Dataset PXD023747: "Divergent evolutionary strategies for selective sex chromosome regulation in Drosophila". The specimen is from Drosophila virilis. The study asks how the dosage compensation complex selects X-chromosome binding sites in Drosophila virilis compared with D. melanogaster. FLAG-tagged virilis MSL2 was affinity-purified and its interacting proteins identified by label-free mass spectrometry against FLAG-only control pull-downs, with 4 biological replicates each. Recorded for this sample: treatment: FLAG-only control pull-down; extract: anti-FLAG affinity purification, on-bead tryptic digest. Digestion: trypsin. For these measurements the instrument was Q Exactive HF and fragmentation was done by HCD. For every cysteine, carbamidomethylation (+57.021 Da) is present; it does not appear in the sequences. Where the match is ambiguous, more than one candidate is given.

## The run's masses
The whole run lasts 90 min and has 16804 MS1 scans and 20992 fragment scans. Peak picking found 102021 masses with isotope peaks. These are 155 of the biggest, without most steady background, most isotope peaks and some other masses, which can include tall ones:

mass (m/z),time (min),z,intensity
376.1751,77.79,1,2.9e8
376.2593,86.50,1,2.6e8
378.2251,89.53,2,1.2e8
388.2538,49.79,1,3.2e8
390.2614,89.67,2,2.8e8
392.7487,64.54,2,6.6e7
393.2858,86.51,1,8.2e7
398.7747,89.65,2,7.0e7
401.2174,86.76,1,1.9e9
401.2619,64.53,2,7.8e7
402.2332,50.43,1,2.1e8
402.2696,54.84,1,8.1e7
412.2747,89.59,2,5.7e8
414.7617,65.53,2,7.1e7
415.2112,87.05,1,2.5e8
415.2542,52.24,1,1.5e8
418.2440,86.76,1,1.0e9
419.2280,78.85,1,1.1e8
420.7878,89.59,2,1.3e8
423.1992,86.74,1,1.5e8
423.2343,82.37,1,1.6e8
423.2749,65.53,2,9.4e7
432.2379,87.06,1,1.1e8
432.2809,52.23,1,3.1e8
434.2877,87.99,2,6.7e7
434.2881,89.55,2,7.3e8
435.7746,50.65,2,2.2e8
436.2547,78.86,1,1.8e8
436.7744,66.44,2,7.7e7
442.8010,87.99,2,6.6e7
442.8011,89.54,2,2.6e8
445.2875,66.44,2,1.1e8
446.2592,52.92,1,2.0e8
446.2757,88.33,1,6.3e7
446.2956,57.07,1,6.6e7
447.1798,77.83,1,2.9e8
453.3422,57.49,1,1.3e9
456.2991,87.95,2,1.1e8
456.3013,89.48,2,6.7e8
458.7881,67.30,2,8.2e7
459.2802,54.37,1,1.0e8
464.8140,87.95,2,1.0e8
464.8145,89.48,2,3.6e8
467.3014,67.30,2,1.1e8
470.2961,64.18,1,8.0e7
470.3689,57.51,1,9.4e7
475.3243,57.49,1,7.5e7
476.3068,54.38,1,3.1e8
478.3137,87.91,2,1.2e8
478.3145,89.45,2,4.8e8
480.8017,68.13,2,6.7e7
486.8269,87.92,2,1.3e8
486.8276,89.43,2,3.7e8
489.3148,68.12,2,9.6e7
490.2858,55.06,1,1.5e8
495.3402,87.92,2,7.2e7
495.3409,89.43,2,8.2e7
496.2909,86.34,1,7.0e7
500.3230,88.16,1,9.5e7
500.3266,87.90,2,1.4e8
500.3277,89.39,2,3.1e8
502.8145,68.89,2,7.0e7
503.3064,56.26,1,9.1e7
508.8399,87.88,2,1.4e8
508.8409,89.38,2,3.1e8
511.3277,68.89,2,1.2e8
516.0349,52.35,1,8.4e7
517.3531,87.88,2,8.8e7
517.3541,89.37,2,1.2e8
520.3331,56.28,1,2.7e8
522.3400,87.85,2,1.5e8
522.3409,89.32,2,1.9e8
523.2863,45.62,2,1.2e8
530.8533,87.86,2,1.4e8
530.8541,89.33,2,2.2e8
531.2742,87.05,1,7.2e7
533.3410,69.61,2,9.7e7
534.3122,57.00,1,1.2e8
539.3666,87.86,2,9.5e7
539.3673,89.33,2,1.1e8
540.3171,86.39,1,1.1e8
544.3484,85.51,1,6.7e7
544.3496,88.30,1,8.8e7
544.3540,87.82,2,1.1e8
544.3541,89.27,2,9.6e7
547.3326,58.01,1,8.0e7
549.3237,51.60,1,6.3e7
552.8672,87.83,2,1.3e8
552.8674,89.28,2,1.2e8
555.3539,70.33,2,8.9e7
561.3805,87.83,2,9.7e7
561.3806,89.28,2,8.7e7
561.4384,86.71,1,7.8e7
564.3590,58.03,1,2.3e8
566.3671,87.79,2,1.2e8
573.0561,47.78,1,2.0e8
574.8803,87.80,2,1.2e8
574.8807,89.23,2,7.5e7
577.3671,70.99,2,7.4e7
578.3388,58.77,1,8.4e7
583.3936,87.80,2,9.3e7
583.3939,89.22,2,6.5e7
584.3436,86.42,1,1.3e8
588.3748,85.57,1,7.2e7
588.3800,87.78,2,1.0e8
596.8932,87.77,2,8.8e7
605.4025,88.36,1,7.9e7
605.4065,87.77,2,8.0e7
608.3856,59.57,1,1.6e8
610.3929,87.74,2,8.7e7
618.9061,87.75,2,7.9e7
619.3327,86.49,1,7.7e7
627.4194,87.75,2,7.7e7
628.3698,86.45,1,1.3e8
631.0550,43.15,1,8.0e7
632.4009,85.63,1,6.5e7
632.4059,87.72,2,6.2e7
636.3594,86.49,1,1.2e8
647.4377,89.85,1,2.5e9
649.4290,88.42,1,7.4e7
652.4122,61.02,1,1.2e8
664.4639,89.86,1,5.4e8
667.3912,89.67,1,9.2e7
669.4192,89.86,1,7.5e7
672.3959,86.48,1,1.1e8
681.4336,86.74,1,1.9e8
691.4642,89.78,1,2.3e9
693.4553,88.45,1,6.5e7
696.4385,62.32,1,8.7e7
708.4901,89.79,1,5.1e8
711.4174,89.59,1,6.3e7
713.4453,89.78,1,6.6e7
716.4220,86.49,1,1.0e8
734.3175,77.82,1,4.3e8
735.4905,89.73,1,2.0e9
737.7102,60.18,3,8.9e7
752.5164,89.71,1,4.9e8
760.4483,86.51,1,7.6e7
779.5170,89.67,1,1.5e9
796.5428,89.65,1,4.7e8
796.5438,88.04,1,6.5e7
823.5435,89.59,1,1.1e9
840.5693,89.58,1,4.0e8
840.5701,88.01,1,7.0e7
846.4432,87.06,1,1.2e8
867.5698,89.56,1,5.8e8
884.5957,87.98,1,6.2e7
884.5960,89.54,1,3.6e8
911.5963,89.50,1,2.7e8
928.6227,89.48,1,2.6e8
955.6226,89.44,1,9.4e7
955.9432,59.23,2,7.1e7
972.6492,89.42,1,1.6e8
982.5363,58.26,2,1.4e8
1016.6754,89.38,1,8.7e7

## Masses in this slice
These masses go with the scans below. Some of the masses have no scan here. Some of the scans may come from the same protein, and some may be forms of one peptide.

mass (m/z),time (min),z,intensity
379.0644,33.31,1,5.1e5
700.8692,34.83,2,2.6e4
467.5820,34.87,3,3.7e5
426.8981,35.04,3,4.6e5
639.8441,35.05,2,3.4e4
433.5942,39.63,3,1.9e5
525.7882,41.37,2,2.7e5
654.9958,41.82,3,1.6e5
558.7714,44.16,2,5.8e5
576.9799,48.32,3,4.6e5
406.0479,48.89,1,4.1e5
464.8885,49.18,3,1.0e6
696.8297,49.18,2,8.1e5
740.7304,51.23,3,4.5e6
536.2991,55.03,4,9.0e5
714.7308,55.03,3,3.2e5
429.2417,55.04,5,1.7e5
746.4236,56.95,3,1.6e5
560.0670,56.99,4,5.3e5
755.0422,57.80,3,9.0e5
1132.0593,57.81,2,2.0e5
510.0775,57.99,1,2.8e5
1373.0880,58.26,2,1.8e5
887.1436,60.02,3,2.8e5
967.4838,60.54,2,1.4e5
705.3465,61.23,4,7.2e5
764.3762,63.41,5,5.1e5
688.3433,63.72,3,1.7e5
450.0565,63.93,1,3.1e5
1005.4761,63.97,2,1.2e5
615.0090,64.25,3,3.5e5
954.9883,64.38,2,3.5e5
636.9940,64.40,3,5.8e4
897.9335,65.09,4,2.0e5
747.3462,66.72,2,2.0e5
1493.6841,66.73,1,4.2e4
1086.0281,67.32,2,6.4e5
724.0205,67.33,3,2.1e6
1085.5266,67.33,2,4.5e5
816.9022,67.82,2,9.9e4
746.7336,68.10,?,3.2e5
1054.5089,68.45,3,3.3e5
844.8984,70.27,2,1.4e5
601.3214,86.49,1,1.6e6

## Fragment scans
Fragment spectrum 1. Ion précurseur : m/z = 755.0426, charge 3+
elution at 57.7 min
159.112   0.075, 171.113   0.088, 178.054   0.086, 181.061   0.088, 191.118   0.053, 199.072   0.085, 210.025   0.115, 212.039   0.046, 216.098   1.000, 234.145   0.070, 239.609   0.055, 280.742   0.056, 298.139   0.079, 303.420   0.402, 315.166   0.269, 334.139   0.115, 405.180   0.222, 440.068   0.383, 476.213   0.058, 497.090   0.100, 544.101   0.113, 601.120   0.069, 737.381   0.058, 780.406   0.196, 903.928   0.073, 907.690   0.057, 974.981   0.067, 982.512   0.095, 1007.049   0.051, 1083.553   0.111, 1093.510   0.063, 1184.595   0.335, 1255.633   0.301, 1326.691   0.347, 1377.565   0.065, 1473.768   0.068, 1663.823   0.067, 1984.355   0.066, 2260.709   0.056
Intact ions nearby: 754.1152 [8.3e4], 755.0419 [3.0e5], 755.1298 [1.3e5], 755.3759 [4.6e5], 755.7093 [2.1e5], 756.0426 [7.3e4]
Interpreted peaks:
int. VA 171.11
b2-NH3 199.07
b2 216.10
y2 234.15
b3-NH3 298.14
b3 315.17
int. AFD 334.14
int. AAFD 405.18
y14^2 737.38
y7 780.41
y17^2 903.93
y19^2 974.98
y9 982.51
y10 1083.55
y11 1184.60
y12 1255.63
y13 1326.69
y14 1473.77
First choice: SQVAAFDAFAATTTTTTTKDSK - very high
Protein: Uncharacterized protein, isoform B (Dvir\GJ21083, B4LN51)

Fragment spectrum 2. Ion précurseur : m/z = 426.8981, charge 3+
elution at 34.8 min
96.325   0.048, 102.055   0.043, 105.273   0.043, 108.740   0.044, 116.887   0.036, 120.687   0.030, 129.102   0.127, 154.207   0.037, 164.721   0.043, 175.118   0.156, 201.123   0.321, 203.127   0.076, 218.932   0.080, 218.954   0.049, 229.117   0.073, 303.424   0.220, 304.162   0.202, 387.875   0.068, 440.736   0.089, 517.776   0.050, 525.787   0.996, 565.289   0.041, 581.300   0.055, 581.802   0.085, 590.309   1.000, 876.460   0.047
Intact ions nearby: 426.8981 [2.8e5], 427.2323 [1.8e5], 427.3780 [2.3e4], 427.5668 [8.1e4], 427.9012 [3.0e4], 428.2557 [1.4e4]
Interpreted peaks:
immonium E 102.06
y1 175.12
a2 201.12
b2 229.12
y2 304.16
y6^2 440.74
y8^2 525.79
y9-H2O^2 581.30
y9-NH3^2 581.80
y9^2 590.31
First choice: VEAVKRYEER - very high
Protein: 60S ribosomal protein L29 (Dvir\GJ19967, B4LMF9)

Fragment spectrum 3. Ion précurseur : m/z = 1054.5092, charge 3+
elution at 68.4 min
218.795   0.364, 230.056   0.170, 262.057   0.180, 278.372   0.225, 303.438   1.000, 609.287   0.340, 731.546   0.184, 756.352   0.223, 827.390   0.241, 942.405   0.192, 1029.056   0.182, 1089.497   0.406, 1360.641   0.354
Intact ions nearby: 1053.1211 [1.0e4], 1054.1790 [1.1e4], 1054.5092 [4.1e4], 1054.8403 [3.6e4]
Interpreted peaks:
y7 609.29
y8 756.35
y9 827.39
y10 942.41
y11 1089.50
y14 1360.64
First choice: SNTPLQTQATAGTGTGGGSLTGLFDAFGGSSSSK isolated at M+1 - low
Protein: Uncharacterized protein, isoform B (Dvir\GJ21083, B4LN51), if the peptide is right

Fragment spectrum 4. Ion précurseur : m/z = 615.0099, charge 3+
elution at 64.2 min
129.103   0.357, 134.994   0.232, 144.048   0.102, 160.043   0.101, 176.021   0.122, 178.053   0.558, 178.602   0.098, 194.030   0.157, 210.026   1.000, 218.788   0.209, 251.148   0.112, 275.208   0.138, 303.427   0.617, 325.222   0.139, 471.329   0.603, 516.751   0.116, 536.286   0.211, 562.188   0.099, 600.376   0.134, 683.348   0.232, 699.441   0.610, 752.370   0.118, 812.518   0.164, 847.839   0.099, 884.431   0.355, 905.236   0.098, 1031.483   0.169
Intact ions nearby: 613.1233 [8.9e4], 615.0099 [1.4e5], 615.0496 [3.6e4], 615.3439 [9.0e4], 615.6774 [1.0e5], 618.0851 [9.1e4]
Interpreted peaks:
y1-H2O 129.10
b2 251.15
y2 275.21
int. PVK 325.22
y4 471.33
b5 536.29
y5 600.38
b6 683.35
y6 699.44
b7-H2O 752.37
y7 812.52
b8 884.43
b9 1031.48
First choice: HLGLDFSNFIVEPVKK - very high
Protein: RRM domain-containing protein (Dvir\GJ23050, B4M178)

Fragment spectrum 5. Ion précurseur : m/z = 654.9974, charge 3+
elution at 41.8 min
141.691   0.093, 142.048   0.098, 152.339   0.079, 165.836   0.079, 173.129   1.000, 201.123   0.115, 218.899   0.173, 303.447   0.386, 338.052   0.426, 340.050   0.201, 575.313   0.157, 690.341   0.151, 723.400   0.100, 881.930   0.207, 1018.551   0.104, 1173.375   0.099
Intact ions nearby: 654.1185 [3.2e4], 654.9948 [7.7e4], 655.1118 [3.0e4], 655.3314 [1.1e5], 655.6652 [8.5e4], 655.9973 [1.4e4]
Interpreted peaks:
a2 173.13
b2 201.12
y7 575.31
y8 690.34
y18^2 881.93
y11 1018.55
First choice: SLDDSNANKSKLN(+0.98)GSAAAAK - high
Protein: Uncharacterized protein, isoform B (Dvir\GJ21083, B4LN51)

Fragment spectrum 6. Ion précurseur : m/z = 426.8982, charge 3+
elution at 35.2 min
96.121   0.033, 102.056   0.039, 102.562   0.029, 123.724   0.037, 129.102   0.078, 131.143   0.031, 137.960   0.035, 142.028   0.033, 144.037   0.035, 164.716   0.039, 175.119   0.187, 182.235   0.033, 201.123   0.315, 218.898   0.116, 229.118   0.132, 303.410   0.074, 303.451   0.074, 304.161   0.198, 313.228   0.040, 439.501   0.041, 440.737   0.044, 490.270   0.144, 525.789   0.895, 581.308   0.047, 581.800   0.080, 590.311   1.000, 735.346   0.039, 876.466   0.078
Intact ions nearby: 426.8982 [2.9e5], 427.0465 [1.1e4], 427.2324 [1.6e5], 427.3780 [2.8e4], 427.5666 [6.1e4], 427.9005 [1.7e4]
The same precursor as scan 2 and at about the same time. Shared peaks include scan 2's b2, y1, y2, y6^2, y8^2 and y9^2.
Interpreted peaks:
immonium E 102.06
y1 175.12
a2 201.12
b2 229.12
y2 304.16
y6^2 440.74
y7^2 490.27
y8^2 525.79
y9-H2O^2 581.31
y9-NH3^2 581.80
y9^2 590.31
y5-NH3 735.35
First choice: VEAVKRYEER - very high
Protein: 60S ribosomal protein L29 (Dvir\GJ19967, B4LMF9)

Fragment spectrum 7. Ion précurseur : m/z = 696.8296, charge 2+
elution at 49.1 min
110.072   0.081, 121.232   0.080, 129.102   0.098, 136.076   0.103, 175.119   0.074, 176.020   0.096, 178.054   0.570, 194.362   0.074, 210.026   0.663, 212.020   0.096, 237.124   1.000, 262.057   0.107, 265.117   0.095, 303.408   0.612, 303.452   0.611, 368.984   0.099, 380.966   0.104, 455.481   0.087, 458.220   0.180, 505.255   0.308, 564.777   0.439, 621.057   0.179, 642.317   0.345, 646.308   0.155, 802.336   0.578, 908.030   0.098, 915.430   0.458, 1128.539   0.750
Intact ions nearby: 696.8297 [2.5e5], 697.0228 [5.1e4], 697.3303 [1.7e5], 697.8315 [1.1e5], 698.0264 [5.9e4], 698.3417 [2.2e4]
Interpreted peaks:
immonium H 110.07
immonium Y 136.08
y1 175.12
a2 237.12
b2 265.12
y7^2 458.22
y4 505.26
y10^2 564.78
y5 642.32
y11^2 646.31
y6 802.34
y7 915.43
y10 1128.54
First choice: TYGGVLCHGCLR - very high
Protein: Large ribosomal subunit protein eL34 (Dvir\GJ23314, B4LYT3)

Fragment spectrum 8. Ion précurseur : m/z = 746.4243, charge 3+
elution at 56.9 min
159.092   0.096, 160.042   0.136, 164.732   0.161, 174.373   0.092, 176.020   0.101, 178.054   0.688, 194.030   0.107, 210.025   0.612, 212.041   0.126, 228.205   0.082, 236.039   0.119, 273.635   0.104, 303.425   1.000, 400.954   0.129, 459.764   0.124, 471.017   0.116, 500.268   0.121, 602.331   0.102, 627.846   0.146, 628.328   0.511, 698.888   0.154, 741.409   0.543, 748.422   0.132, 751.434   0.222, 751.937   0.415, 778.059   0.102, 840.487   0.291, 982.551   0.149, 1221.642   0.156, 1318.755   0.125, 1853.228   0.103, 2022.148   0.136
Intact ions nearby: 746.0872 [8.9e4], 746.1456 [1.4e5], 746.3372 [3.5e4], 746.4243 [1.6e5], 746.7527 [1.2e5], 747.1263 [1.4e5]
Interpreted peaks:
b9^2 459.76
y4 500.27
b13^2 627.85
y6 628.33
b15^2 698.89
y7 741.41
b16^2 748.42
y8 840.49
y10 982.55
y14 1318.76
First choice: KAPKPAMPPPPAAAAVIGAPMPR isolated at M+1 - high
Protein: Uncharacterized protein, isoform B (Dvir\GJ21083, B4LN51)

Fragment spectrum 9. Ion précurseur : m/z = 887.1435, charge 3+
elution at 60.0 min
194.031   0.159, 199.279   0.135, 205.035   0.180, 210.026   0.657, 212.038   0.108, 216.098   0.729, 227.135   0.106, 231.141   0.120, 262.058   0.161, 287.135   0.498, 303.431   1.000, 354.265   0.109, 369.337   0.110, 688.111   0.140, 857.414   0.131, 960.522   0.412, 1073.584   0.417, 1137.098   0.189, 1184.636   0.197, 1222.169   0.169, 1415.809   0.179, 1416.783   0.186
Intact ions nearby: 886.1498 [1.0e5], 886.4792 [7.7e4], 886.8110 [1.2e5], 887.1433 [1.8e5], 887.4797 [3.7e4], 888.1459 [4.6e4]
Interpreted peaks:
b2 216.10
b3 287.14
y8 960.52
y9 1073.58
y20^2 1137.10
y10-NH3 1184.64
y22^2 1222.17
y12 1415.81
First choice: SQAVDSN(+0.98)KLEGLTLQLNQNLDTKK isolated at M+1 - low or SQAVDSNKLEGLTLQLNQNLDTKK isolated at M+2 - low or SQAVDSNKLEGLTLQ(+0.98)LNQNLDTKK isolated at M+1 - very low
Deamidation and a 13C precursor both add about 1 Da.
Protein: Uncharacterized protein, isoform B (Dvir\GJ21224, D0Z786)

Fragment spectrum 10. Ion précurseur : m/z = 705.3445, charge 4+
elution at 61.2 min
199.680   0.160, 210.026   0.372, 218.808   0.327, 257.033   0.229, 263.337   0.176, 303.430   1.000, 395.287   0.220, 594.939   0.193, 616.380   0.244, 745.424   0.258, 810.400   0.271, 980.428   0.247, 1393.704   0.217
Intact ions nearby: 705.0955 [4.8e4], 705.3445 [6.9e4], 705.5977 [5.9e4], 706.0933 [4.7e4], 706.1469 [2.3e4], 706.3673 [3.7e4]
Interpreted peaks:
y5 616.38
y6 745.42
y14^2 810.40
y12 1393.70
First choice: ATDKFAADYSKPESFDADLEEALKR isolated at M+1 - low
Protein: Uncharacterized protein, isoform B (Dvir\GJ21083, B4LN51), if the peptide is right

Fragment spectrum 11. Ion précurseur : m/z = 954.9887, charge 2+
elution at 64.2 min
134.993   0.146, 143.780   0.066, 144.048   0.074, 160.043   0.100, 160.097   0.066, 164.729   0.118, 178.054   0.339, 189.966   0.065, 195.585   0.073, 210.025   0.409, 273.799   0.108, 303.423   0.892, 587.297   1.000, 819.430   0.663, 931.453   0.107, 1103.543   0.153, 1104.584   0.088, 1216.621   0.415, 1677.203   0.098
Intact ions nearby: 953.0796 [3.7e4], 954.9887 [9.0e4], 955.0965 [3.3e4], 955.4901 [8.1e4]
Interpreted peaks:
y5 587.30
y15^2 819.43
y8 931.45
y10 1103.54
y11 1216.62
First choice: GVDPPQVLTANMVPPSMR - high
Protein: Uncharacterized protein, isoform B (Dvir\GJ21083, B4LN51)

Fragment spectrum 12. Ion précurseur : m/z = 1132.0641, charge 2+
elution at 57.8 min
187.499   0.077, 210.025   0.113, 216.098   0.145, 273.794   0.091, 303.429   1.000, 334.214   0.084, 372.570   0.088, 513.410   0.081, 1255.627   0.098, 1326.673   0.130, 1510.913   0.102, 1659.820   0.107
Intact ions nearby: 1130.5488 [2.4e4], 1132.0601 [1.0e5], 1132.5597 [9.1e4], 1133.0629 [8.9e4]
The same neutral mass as scan 1, at another charge and at about the same time. Recurring here: scan 1's b2, y12 and y13.
Interpreted peaks:
b2 216.10
y12 1255.63
y13 1326.67
y16 1659.82
First choice: SQVAAFDAFAATTTTTTTKDSK - low
Protein: Uncharacterized protein, isoform B (Dvir\GJ21083, B4LN51), if the peptide is right

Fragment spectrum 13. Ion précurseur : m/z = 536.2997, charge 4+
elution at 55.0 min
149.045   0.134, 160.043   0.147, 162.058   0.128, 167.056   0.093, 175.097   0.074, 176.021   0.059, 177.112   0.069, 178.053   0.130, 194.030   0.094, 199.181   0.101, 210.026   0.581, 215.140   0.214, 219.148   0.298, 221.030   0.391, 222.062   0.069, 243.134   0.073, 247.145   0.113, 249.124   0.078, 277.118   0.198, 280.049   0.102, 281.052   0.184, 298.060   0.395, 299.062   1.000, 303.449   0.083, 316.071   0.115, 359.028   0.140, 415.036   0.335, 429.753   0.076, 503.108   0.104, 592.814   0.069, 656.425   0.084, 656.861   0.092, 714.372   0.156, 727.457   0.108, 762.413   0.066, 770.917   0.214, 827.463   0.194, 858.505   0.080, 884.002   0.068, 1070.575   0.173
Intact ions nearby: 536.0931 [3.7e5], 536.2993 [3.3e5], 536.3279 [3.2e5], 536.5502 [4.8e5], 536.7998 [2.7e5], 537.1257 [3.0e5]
Interpreted peaks:
a2 219.15
b2 247.15
y8^2 429.75
y11^2 592.81
y6 656.43
y12^2 656.86
y13^2 714.37
y7 727.46
y14^2 770.92
y15^2 827.46
y8 858.51
y16^2 884.00
y10 1070.58
First choice: VFEIILDKNPDMAAGRKPK - very high
Protein: Eukaryotic translation initiation factor 2 subunit 2 (Dvir\GJ13811, B4LGP4)

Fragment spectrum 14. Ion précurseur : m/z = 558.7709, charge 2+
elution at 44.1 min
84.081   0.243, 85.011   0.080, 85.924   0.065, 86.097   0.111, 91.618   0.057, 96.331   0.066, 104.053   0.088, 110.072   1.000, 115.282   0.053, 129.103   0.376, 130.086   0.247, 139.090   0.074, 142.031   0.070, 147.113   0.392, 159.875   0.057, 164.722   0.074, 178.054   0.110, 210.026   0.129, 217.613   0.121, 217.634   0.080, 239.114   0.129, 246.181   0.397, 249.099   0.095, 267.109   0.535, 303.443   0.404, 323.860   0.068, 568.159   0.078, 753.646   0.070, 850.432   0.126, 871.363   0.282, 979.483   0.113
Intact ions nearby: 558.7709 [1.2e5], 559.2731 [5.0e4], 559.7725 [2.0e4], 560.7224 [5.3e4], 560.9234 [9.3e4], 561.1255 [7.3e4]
Interpreted peaks:
immonium K-NH3 84.08
immonium L/I 86.10
immonium M 104.05
immonium H 110.07
y1-H2O 129.10
y1-NH3 130.09
y1 147.11
a2 239.11
y2 246.18
b2-H2O 249.10
b2 267.11
y8 850.43
b8 871.36
y9 979.48
First choice: HESTLGMDVK - high
Protein: 60S ribosomal protein L29 (Dvir\GJ19967, B4LMF9)

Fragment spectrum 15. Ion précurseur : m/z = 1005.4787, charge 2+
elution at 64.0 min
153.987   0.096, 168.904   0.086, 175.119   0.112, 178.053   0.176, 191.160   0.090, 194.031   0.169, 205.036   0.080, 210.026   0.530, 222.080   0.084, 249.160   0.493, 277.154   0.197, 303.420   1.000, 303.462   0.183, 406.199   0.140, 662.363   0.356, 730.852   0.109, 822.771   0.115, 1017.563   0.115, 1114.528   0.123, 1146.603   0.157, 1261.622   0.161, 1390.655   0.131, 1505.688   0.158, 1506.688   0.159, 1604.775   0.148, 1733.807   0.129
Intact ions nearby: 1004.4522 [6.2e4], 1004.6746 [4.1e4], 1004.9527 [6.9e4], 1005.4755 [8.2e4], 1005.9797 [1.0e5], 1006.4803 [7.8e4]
Interpreted peaks:
y1 175.12
a2 249.16
b2 277.15
b3 406.20
y6 662.36
y9 1017.56
y10 1146.60
y11 1261.62
y12 1390.66
y13 1505.69
y13 M+1 1506.69
y14 1604.78
y15 1733.81
First choice: YIEVDEDEQNIGSVLMR - very high
Protein: receptor protein-tyrosine kinase (Dvir\GJ23294, B4LZ52)

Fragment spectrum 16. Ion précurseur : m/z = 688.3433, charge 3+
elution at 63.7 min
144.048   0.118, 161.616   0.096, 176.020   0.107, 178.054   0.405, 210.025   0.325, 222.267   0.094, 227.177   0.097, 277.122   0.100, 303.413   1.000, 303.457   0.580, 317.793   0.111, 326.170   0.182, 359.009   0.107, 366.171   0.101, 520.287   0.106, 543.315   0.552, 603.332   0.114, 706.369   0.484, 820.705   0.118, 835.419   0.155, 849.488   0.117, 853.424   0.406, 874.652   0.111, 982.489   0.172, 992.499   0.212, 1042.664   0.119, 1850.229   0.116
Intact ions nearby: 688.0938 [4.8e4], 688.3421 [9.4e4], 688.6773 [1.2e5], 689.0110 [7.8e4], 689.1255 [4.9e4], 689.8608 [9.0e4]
Interpreted peaks:
int. PEV 326.17
y5 543.32
y6 706.37
y7 835.42
b9 853.42
y8 982.49
First choice: TGGSKGFAFVEFEYPEVAK - high
Protein: RRM domain-containing protein (Dvir\GJ23050, B4M178)

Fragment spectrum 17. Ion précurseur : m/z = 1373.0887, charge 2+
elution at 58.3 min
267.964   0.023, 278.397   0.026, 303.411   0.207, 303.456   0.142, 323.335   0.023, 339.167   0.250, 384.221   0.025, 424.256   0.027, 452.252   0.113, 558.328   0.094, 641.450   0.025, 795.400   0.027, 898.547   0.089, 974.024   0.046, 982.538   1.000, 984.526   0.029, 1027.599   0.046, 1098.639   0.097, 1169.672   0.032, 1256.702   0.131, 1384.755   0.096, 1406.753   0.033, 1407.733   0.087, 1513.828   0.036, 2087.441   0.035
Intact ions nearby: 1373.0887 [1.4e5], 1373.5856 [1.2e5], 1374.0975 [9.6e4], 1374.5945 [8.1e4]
Interpreted peaks: no assignments
First choice: no reliable match

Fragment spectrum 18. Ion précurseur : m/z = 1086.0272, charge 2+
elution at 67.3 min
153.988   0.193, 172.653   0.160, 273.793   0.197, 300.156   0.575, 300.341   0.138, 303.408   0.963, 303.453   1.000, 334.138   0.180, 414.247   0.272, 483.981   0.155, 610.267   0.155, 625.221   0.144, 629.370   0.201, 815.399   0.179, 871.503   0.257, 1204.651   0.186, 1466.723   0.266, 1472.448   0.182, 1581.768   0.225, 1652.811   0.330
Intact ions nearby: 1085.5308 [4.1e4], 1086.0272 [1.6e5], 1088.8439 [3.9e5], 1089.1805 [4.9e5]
Interpreted peaks:
b3 300.16
y4 414.25
y6 629.37
y8 871.50
y11 1204.65
y13 1466.72
y14 1581.77
y15 1652.81
First choice: ALDAFADFDDFALEKSPAAR isolated at M+1 - high
Protein: Uncharacterized protein, isoform B (Dvir\GJ21083, B4LN51)

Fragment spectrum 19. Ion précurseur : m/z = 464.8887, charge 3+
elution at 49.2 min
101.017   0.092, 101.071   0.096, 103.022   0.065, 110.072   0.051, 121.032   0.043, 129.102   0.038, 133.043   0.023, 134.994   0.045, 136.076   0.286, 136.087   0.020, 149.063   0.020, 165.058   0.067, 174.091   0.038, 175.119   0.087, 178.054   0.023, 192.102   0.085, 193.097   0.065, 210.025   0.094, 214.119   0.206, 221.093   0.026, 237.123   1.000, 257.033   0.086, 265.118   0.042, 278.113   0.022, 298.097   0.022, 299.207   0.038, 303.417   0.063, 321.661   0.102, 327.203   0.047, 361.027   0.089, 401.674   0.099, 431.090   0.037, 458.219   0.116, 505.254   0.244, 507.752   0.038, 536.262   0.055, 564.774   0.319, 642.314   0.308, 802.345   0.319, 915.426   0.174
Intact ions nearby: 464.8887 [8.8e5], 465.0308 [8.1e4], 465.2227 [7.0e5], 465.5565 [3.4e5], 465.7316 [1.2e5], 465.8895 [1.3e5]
The same neutral mass as scan 7, in a different charge state and at about the same time. Shared peaks include scan 7's b2, y1, y4, y5, y6, y7, y7^2 and y10^2.
Interpreted peaks:
immonium H 110.07
immonium C(cam) 133.04
immonium Y 136.08
y1 175.12
int. YG-CO 193.10
int. GGV 214.12
int. YG 221.09
a2 237.12
b2 265.12
int. YGG 278.11
int. CH 298.10
y5^2 321.66
int. GGVL 327.20
y6^2 401.67
y7^2 458.22
y4 505.25
y8^2 507.75
y9^2 536.26
y10^2 564.77
y5 642.31
y6 802.35
y7 915.43
First choice: TYGGVLCHGCLR - very high
Protein: Large ribosomal subunit protein eL34 (Dvir\GJ23314, B4LYT3)

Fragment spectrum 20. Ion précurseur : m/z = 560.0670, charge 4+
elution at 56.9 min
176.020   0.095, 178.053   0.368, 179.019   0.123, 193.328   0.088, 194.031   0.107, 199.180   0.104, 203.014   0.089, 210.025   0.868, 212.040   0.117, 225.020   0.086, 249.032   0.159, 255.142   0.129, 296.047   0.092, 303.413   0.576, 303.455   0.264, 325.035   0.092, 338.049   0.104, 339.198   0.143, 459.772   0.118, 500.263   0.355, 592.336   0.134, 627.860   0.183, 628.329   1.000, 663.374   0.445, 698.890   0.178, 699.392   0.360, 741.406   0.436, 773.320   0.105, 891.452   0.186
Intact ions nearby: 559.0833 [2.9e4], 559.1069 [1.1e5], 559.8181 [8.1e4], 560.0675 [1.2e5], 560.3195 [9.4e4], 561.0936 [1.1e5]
Interpreted peaks:
y2-NH3 255.14
b10^3 339.20
b9^2 459.77
y4 500.26
b12^2 592.34
b13^2 627.86
y6 628.33
b14^2 663.37
b15^2 698.89
b15^2 M+1 699.39
y7 741.41
First choice: KAPKPAMPPPPAAAAVIGAPMPR isolated at M+1 - high
Protein: Uncharacterized protein, isoform B (Dvir\GJ21083, B4LN51)

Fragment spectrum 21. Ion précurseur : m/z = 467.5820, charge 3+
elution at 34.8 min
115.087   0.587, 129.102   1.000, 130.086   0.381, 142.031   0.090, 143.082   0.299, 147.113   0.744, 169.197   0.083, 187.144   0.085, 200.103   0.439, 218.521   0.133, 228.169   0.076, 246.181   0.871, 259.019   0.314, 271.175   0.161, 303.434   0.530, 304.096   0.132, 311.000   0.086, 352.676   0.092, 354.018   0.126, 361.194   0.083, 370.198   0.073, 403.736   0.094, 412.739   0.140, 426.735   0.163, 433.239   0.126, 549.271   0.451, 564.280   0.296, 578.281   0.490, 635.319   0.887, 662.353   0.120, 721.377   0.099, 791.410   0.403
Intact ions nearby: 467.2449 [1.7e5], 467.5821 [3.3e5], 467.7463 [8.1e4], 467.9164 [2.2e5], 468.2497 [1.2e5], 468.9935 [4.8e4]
Interpreted peaks:
y1-H2O 129.10
y1-NH3 130.09
y1 147.11
y2-H2O 228.17
y2 246.18
int. GMD 304.10
b6-H2O^2 361.19
b6^2 370.20
b7^2 426.74
y5 549.27
b10^2 578.28
y6 662.35
b6-H2O 721.38
First choice: KRHESTLGMDVK - high
Protein: 60S ribosomal protein L29 (Dvir\GJ19967, B4LMF9)

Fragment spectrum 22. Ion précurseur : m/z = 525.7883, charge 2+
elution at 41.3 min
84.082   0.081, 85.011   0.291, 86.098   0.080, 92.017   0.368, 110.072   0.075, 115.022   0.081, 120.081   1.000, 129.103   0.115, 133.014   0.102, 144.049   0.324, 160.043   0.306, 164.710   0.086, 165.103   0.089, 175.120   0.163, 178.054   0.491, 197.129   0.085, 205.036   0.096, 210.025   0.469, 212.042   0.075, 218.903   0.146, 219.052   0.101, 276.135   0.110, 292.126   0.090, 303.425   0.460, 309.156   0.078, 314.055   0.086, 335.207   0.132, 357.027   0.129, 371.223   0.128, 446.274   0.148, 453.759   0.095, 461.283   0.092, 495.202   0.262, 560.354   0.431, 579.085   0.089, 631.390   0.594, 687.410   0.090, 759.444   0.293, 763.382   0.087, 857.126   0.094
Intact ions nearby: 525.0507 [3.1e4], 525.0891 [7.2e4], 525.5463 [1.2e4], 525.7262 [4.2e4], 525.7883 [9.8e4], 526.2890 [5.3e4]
Interpreted peaks:
immonium K-NH3 84.08
immonium F 120.08
y1 175.12
b3 292.13
y7-H2O^2 371.22
y8^2 453.76
y4 461.28
y5 560.35
y6 631.39
y7 759.44
First choice: SGFQAVTGKR - very high
Protein: Eukaryotic translation initiation factor 2 subunit 2 (Dvir\GJ13811, B4LGP4)

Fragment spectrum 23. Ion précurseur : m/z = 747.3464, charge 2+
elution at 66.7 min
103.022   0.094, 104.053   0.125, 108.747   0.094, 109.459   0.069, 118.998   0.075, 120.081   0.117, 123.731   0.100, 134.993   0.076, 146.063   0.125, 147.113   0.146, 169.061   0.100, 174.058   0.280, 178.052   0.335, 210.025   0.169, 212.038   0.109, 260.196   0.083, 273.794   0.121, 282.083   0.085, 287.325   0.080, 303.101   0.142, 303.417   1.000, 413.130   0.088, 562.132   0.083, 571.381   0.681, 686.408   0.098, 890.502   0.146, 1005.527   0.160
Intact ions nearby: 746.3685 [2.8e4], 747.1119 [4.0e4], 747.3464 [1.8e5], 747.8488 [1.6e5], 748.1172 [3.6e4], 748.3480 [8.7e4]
Interpreted peaks:
immonium M 104.05
immonium F 120.08
a1 146.06
y1 147.11
b1 174.06
y2 260.20
b2 303.10
y5 571.38
y6 686.41
y8 890.50
y9 1005.53
First choice: (+42.01)-MEGEDGFDPTLLK - very high
Protein: Eukaryotic translation initiation factor 2 subunit 2 (Dvir\GJ13811, B4LGP4)

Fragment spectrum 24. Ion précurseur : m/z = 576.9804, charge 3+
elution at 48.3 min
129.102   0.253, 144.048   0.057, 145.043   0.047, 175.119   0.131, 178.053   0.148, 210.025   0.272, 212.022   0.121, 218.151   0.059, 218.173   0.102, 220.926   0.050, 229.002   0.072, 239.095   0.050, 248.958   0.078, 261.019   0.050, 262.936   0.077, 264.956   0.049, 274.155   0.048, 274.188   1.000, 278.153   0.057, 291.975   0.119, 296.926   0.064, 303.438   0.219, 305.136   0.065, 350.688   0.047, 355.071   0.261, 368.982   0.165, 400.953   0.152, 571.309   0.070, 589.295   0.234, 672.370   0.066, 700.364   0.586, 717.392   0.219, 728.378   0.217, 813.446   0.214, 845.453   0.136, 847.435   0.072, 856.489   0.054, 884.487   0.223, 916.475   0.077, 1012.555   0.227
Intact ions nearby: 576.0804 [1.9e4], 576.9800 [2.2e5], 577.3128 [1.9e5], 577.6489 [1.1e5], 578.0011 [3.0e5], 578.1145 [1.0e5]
Interpreted peaks:
y1 175.12
y2 274.19
b6^2 350.69
y5 589.30
a6 672.37
b6 700.36
y6 717.39
b13^2 728.38
b7 813.45
y7 845.45
a8 856.49
b8 884.49
y8 916.48
b9 1012.56
First choice: RALETEIAQKEADVR - very high
Protein: Uncharacterized protein, isoform B (Dvir\GJ21083, B4LN51)

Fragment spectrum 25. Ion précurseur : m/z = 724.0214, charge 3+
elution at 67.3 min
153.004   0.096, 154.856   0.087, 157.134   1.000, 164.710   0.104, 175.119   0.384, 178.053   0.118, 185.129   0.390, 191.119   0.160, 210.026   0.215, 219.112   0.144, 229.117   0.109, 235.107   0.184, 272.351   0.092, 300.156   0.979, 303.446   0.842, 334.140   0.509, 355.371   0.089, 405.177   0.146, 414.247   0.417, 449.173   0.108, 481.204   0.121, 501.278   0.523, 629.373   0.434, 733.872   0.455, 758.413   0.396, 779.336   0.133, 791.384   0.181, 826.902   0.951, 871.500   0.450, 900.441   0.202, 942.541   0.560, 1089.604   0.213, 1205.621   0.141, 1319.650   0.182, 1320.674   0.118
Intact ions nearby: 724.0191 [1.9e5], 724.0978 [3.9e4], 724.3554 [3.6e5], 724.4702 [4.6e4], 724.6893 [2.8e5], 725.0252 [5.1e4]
Interpreted peaks:
a2 157.13
y1 175.12
b2 185.13
int. AF-CO 191.12
int. AF 219.11
int. LD 229.12
b3 300.16
int. DAF 334.14
int. DAFA 405.18
y4 414.25
y5 501.28
y6 629.37
y13^2 733.87
y7 758.41
y14^2 791.38
y15^2 826.90
y8 871.50
y16^2 900.44
y9 942.54
y10 1089.60
y12 1319.65
First choice: ALDAFADFDDFALEKSPAAR - very high
Protein: Uncharacterized protein, isoform B (Dvir\GJ21083, B4LN51)

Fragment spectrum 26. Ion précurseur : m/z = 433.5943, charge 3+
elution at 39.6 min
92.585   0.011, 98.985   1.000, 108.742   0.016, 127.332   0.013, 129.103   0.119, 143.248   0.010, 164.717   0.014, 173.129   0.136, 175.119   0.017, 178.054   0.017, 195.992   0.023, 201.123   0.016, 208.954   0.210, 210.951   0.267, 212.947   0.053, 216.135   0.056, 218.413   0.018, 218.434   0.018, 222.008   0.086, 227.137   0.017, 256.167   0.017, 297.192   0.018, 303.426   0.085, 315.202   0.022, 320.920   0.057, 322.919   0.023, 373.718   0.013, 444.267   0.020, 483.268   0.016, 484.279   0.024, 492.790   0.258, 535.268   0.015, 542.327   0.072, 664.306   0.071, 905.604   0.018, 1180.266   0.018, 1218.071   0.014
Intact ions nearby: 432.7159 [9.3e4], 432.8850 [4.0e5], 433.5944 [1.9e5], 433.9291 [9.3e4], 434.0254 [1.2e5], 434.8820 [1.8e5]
Interpreted peaks:
y1 175.12
b2 216.14
b3-H2O 297.19
b3 315.20
y8^2 444.27
y9-NH3^2 484.28
y9^2 492.79
y10^2 542.33
First choice: SKVPPPRPAPPR - high
Protein: Uncharacterized protein, isoform B (Dvir\GJ21083, B4LN51)

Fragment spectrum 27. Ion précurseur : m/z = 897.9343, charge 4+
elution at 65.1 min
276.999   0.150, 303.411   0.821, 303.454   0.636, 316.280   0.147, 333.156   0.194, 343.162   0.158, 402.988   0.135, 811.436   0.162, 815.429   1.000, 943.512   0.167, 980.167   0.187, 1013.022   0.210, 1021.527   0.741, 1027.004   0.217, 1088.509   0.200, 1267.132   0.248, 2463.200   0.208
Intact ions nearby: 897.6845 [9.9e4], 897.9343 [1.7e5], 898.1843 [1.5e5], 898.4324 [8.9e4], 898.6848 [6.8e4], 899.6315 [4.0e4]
Interpreted peaks:
int. FNA 333.16
b3 343.16
y7 815.43
y8 943.51
y18-NH3^2 1013.02
y18^2 1021.53
First choice: LNDSFFNAFNDNFNDNNLDTLKAKPNSEQIK isolated at M+1 - low
Protein: Uncharacterized protein, isoform B (Dvir\GJ21083, B4LN51), if the peptide is right

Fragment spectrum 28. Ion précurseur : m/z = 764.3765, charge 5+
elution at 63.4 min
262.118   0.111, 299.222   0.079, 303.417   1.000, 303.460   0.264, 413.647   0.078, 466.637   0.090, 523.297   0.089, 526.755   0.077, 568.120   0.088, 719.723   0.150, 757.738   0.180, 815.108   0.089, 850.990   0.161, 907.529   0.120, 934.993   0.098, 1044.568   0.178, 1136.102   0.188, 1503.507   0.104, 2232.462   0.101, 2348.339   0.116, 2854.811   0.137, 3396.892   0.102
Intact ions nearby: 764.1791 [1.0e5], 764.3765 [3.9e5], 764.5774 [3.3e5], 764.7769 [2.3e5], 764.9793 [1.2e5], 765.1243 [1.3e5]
Interpreted peaks:
y19^3 719.72
y20^3 757.74
y15^2 850.99
y16^2 907.53
y9 1044.57
y20^2 1136.10
First choice: LNDSFFNAFNDNFNDNNLDTLKAKPNSEQIKTK isolated at M+1 - low
Protein: Uncharacterized protein, isoform B (Dvir\GJ21083, B4LN51), if the peptide is right

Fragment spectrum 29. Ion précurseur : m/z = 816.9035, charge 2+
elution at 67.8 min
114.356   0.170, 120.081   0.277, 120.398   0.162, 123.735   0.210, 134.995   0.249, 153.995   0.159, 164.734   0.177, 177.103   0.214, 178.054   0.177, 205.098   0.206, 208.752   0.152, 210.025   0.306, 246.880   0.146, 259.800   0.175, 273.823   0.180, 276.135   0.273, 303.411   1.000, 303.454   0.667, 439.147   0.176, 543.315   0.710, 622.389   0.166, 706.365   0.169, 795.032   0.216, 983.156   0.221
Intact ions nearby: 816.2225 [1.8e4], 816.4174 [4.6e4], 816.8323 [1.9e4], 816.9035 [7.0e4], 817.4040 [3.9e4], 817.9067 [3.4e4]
Interpreted peaks:
immonium F 120.08
a2 177.10
b2 205.10
b3 276.14
y5 543.32
y6 706.37
First choice: GFAFVEFEYPEVAK - high
Protein: RRM domain-containing protein (Dvir\GJ23050, B4M178)

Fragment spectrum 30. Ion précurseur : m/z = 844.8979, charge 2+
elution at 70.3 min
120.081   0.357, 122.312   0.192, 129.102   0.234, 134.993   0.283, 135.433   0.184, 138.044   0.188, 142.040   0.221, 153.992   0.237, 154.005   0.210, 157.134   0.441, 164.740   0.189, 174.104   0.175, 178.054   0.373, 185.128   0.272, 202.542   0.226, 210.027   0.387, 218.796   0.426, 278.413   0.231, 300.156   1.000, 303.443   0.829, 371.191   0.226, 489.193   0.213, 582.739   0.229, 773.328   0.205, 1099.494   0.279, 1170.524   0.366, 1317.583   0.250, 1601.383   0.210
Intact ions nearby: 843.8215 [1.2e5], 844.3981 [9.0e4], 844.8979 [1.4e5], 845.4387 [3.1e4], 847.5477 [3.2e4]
Interpreted peaks:
immonium F 120.08
y1-H2O 129.10
a2 157.13
b2 185.13
b3 300.16
b4 371.19
y9 1099.49
y10 1170.52
y11 1317.58
First choice: ALDAFADFDDFALEK isolated at M+1 - high
Protein: Uncharacterized protein, isoform B (Dvir\GJ21083, B4LN51)

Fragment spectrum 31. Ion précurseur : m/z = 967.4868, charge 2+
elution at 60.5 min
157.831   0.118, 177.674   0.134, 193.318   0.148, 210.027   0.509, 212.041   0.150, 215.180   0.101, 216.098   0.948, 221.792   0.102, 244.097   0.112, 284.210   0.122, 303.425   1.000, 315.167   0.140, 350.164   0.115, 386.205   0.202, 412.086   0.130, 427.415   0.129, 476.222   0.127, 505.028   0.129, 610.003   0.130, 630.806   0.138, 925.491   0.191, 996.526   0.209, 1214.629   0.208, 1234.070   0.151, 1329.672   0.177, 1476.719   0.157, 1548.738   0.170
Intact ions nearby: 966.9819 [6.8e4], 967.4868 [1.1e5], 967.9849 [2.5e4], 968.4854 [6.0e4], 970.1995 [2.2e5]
Interpreted peaks:
b2 216.10
b3 315.17
b4 386.21
y9 925.49
y10 996.53
y12 1214.63
y13 1329.67
y14 1476.72
First choice: SQVAAFDAFAATTTTTTTK isolated at M+1 - high
Protein: Uncharacterized protein, isoform B (Dvir\GJ21083, B4LN51)

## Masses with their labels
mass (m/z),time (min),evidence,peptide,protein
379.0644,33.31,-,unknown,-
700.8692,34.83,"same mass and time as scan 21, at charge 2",KRHESTLGMDVK,60S ribosomal protein L29 (B4LMF9)
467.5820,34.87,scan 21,KRHESTLGMDVK,60S ribosomal protein L29 (B4LMF9)
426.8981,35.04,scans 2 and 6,VEAVKRYEER,60S ribosomal protein L29 (B4LMF9)
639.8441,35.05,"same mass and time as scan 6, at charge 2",VEAVKRYEER,60S ribosomal protein L29 (B4LMF9)
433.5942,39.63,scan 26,SKVPPPRPAPPR,"Uncharacterized protein, isoform B (B4LN51)"
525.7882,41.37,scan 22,SGFQAVTGKR,Eukaryotic translation initiation factor 2 subunit 2 (B4LGP4)
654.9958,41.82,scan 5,SLDDSNANKSKLN(+0.98)GSAAAAK,"Uncharacterized protein, isoform B (B4LN51)"
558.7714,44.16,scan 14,HESTLGMDVK,60S ribosomal protein L29 (B4LMF9)
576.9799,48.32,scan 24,RALETEIAQKEADVR,"Uncharacterized protein, isoform B (B4LN51)"
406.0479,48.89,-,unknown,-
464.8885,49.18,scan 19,TYGGVLCHGCLR,Large ribosomal subunit protein eL34 (B4LYT3)
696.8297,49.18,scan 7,TYGGVLCHGCLR,Large ribosomal subunit protein eL34 (B4LYT3)
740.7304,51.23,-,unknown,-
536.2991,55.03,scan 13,VFEIILDKNPDMAAGRKPK,Eukaryotic translation initiation factor 2 subunit 2 (B4LGP4)
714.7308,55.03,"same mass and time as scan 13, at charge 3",VFEIILDKNPDMAAGRKPK,Eukaryotic translation initiation factor 2 subunit 2 (B4LGP4)
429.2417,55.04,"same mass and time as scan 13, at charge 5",VFEIILDKNPDMAAGRKPK,Eukaryotic translation initiation factor 2 subunit 2 (B4LGP4)
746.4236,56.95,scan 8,KAPKPAMPPPPAAAAVIGAPMPR isolated at M+1,"Uncharacterized protein, isoform B (B4LN51)"
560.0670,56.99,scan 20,KAPKPAMPPPPAAAAVIGAPMPR isolated at M+1,"Uncharacterized protein, isoform B (B4LN51)"
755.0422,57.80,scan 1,SQVAAFDAFAATTTTTTTKDSK,"Uncharacterized protein, isoform B (B4LN51)"
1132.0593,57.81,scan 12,SQVAAFDAFAATTTTTTTKDSK (uncertain),"Uncharacterized protein, isoform B (B4LN51), if the peptide is right"
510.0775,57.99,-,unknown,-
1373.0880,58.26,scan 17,unknown,-
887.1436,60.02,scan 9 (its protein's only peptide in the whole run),SQAVDSN(+0.98)KLEGLTLQLNQNLDTKK isolated at M+1 (uncertain),"Uncharacterized protein, isoform B (D0Z786) (rests on one peptide)"
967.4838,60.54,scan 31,SQVAAFDAFAATTTTTTTK isolated at M+1,"Uncharacterized protein, isoform B (B4LN51)"
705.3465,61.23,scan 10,ATDKFAADYSKPESFDADLEEALKR isolated at M+1 (uncertain),"Uncharacterized protein, isoform B (B4LN51), if the peptide is right"
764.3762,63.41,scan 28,LNDSFFNAFNDNFNDNNLDTLKAKPNSEQIKTK isolated at M+1 (uncertain),"Uncharacterized protein, isoform B (B4LN51), if the peptide is right"
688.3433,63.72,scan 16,TGGSKGFAFVEFEYPEVAK,RRM domain-containing protein (B4M178)
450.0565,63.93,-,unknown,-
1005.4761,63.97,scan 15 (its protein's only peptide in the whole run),YIEVDEDEQNIGSVLMR,receptor protein-tyrosine kinase (B4LZ52) (rests on one peptide)
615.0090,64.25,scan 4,HLGLDFSNFIVEPVKK,RRM domain-containing protein (B4M178)
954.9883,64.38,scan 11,GVDPPQVLTANMVPPSMR,"Uncharacterized protein, isoform B (B4LN51)"
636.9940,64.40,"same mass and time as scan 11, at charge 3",GVDPPQVLTANMVPPSMR,"Uncharacterized protein, isoform B (B4LN51)"
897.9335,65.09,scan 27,LNDSFFNAFNDNFNDNNLDTLKAKPNSEQIK isolated at M+1 (uncertain),"Uncharacterized protein, isoform B (B4LN51), if the peptide is right"
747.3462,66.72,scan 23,(+42.01)-MEGEDGFDPTLLK,Eukaryotic translation initiation factor 2 subunit 2 (B4LGP4)
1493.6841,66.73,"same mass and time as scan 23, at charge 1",(+42.01)-MEGEDGFDPTLLK,Eukaryotic translation initiation factor 2 subunit 2 (B4LGP4)
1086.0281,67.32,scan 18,ALDAFADFDDFALEKSPAAR isolated at M+1,"Uncharacterized protein, isoform B (B4LN51)"
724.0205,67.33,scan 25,ALDAFADFDDFALEKSPAAR,"Uncharacterized protein, isoform B (B4LN51)"
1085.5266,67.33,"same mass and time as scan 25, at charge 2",ALDAFADFDDFALEKSPAAR,"Uncharacterized protein, isoform B (B4LN51)"
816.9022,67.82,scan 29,GFAFVEFEYPEVAK,RRM domain-containing protein (B4M178)
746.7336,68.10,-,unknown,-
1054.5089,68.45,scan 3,SNTPLQTQATAGTGTGGGSLTGLFDAFGGSSSSK isolated at M+1 (uncertain),"Uncharacterized protein, isoform B (B4LN51), if the peptide is right"
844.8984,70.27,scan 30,ALDAFADFDDFALEK isolated at M+1,"Uncharacterized protein, isoform B (B4LN51)"
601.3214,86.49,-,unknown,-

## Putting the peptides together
- Scans 1, 5, 8, 11, 18, 20, 24, 25, 26, 30 and 31: 9 peptides of Uncharacterized protein, isoform B (Dvir\GJ21083, B4LN51). These scans cover residues 216-238, 386-403, 440-454, 779-790, 1067-1086, 1126-1147 and 1193-1212 of its 1251 residues. Scans 3, 10, 12, 27 and 28 may belong here too.
- Scans 2, 6, 14 and 21: 3 peptides of 60S ribosomal protein L29 (Dvir\GJ19967, B4LMF9). These scans cover residues 27-38 and 54-63 of its 76 residues.
- Scans 4, 16 and 29: 3 peptides of RRM domain-containing protein (Dvir\GJ23050, B4M178). These scans cover residues 88-106 and 196-211 of its 366 residues.
- Scans 13, 22 and 23: 3 peptides of Eukaryotic translation initiation factor 2 subunit 2 (Dvir\GJ13811, B4LGP4). These scans cover residues 1-13, 163-181 and 296-305 of its 313 residues.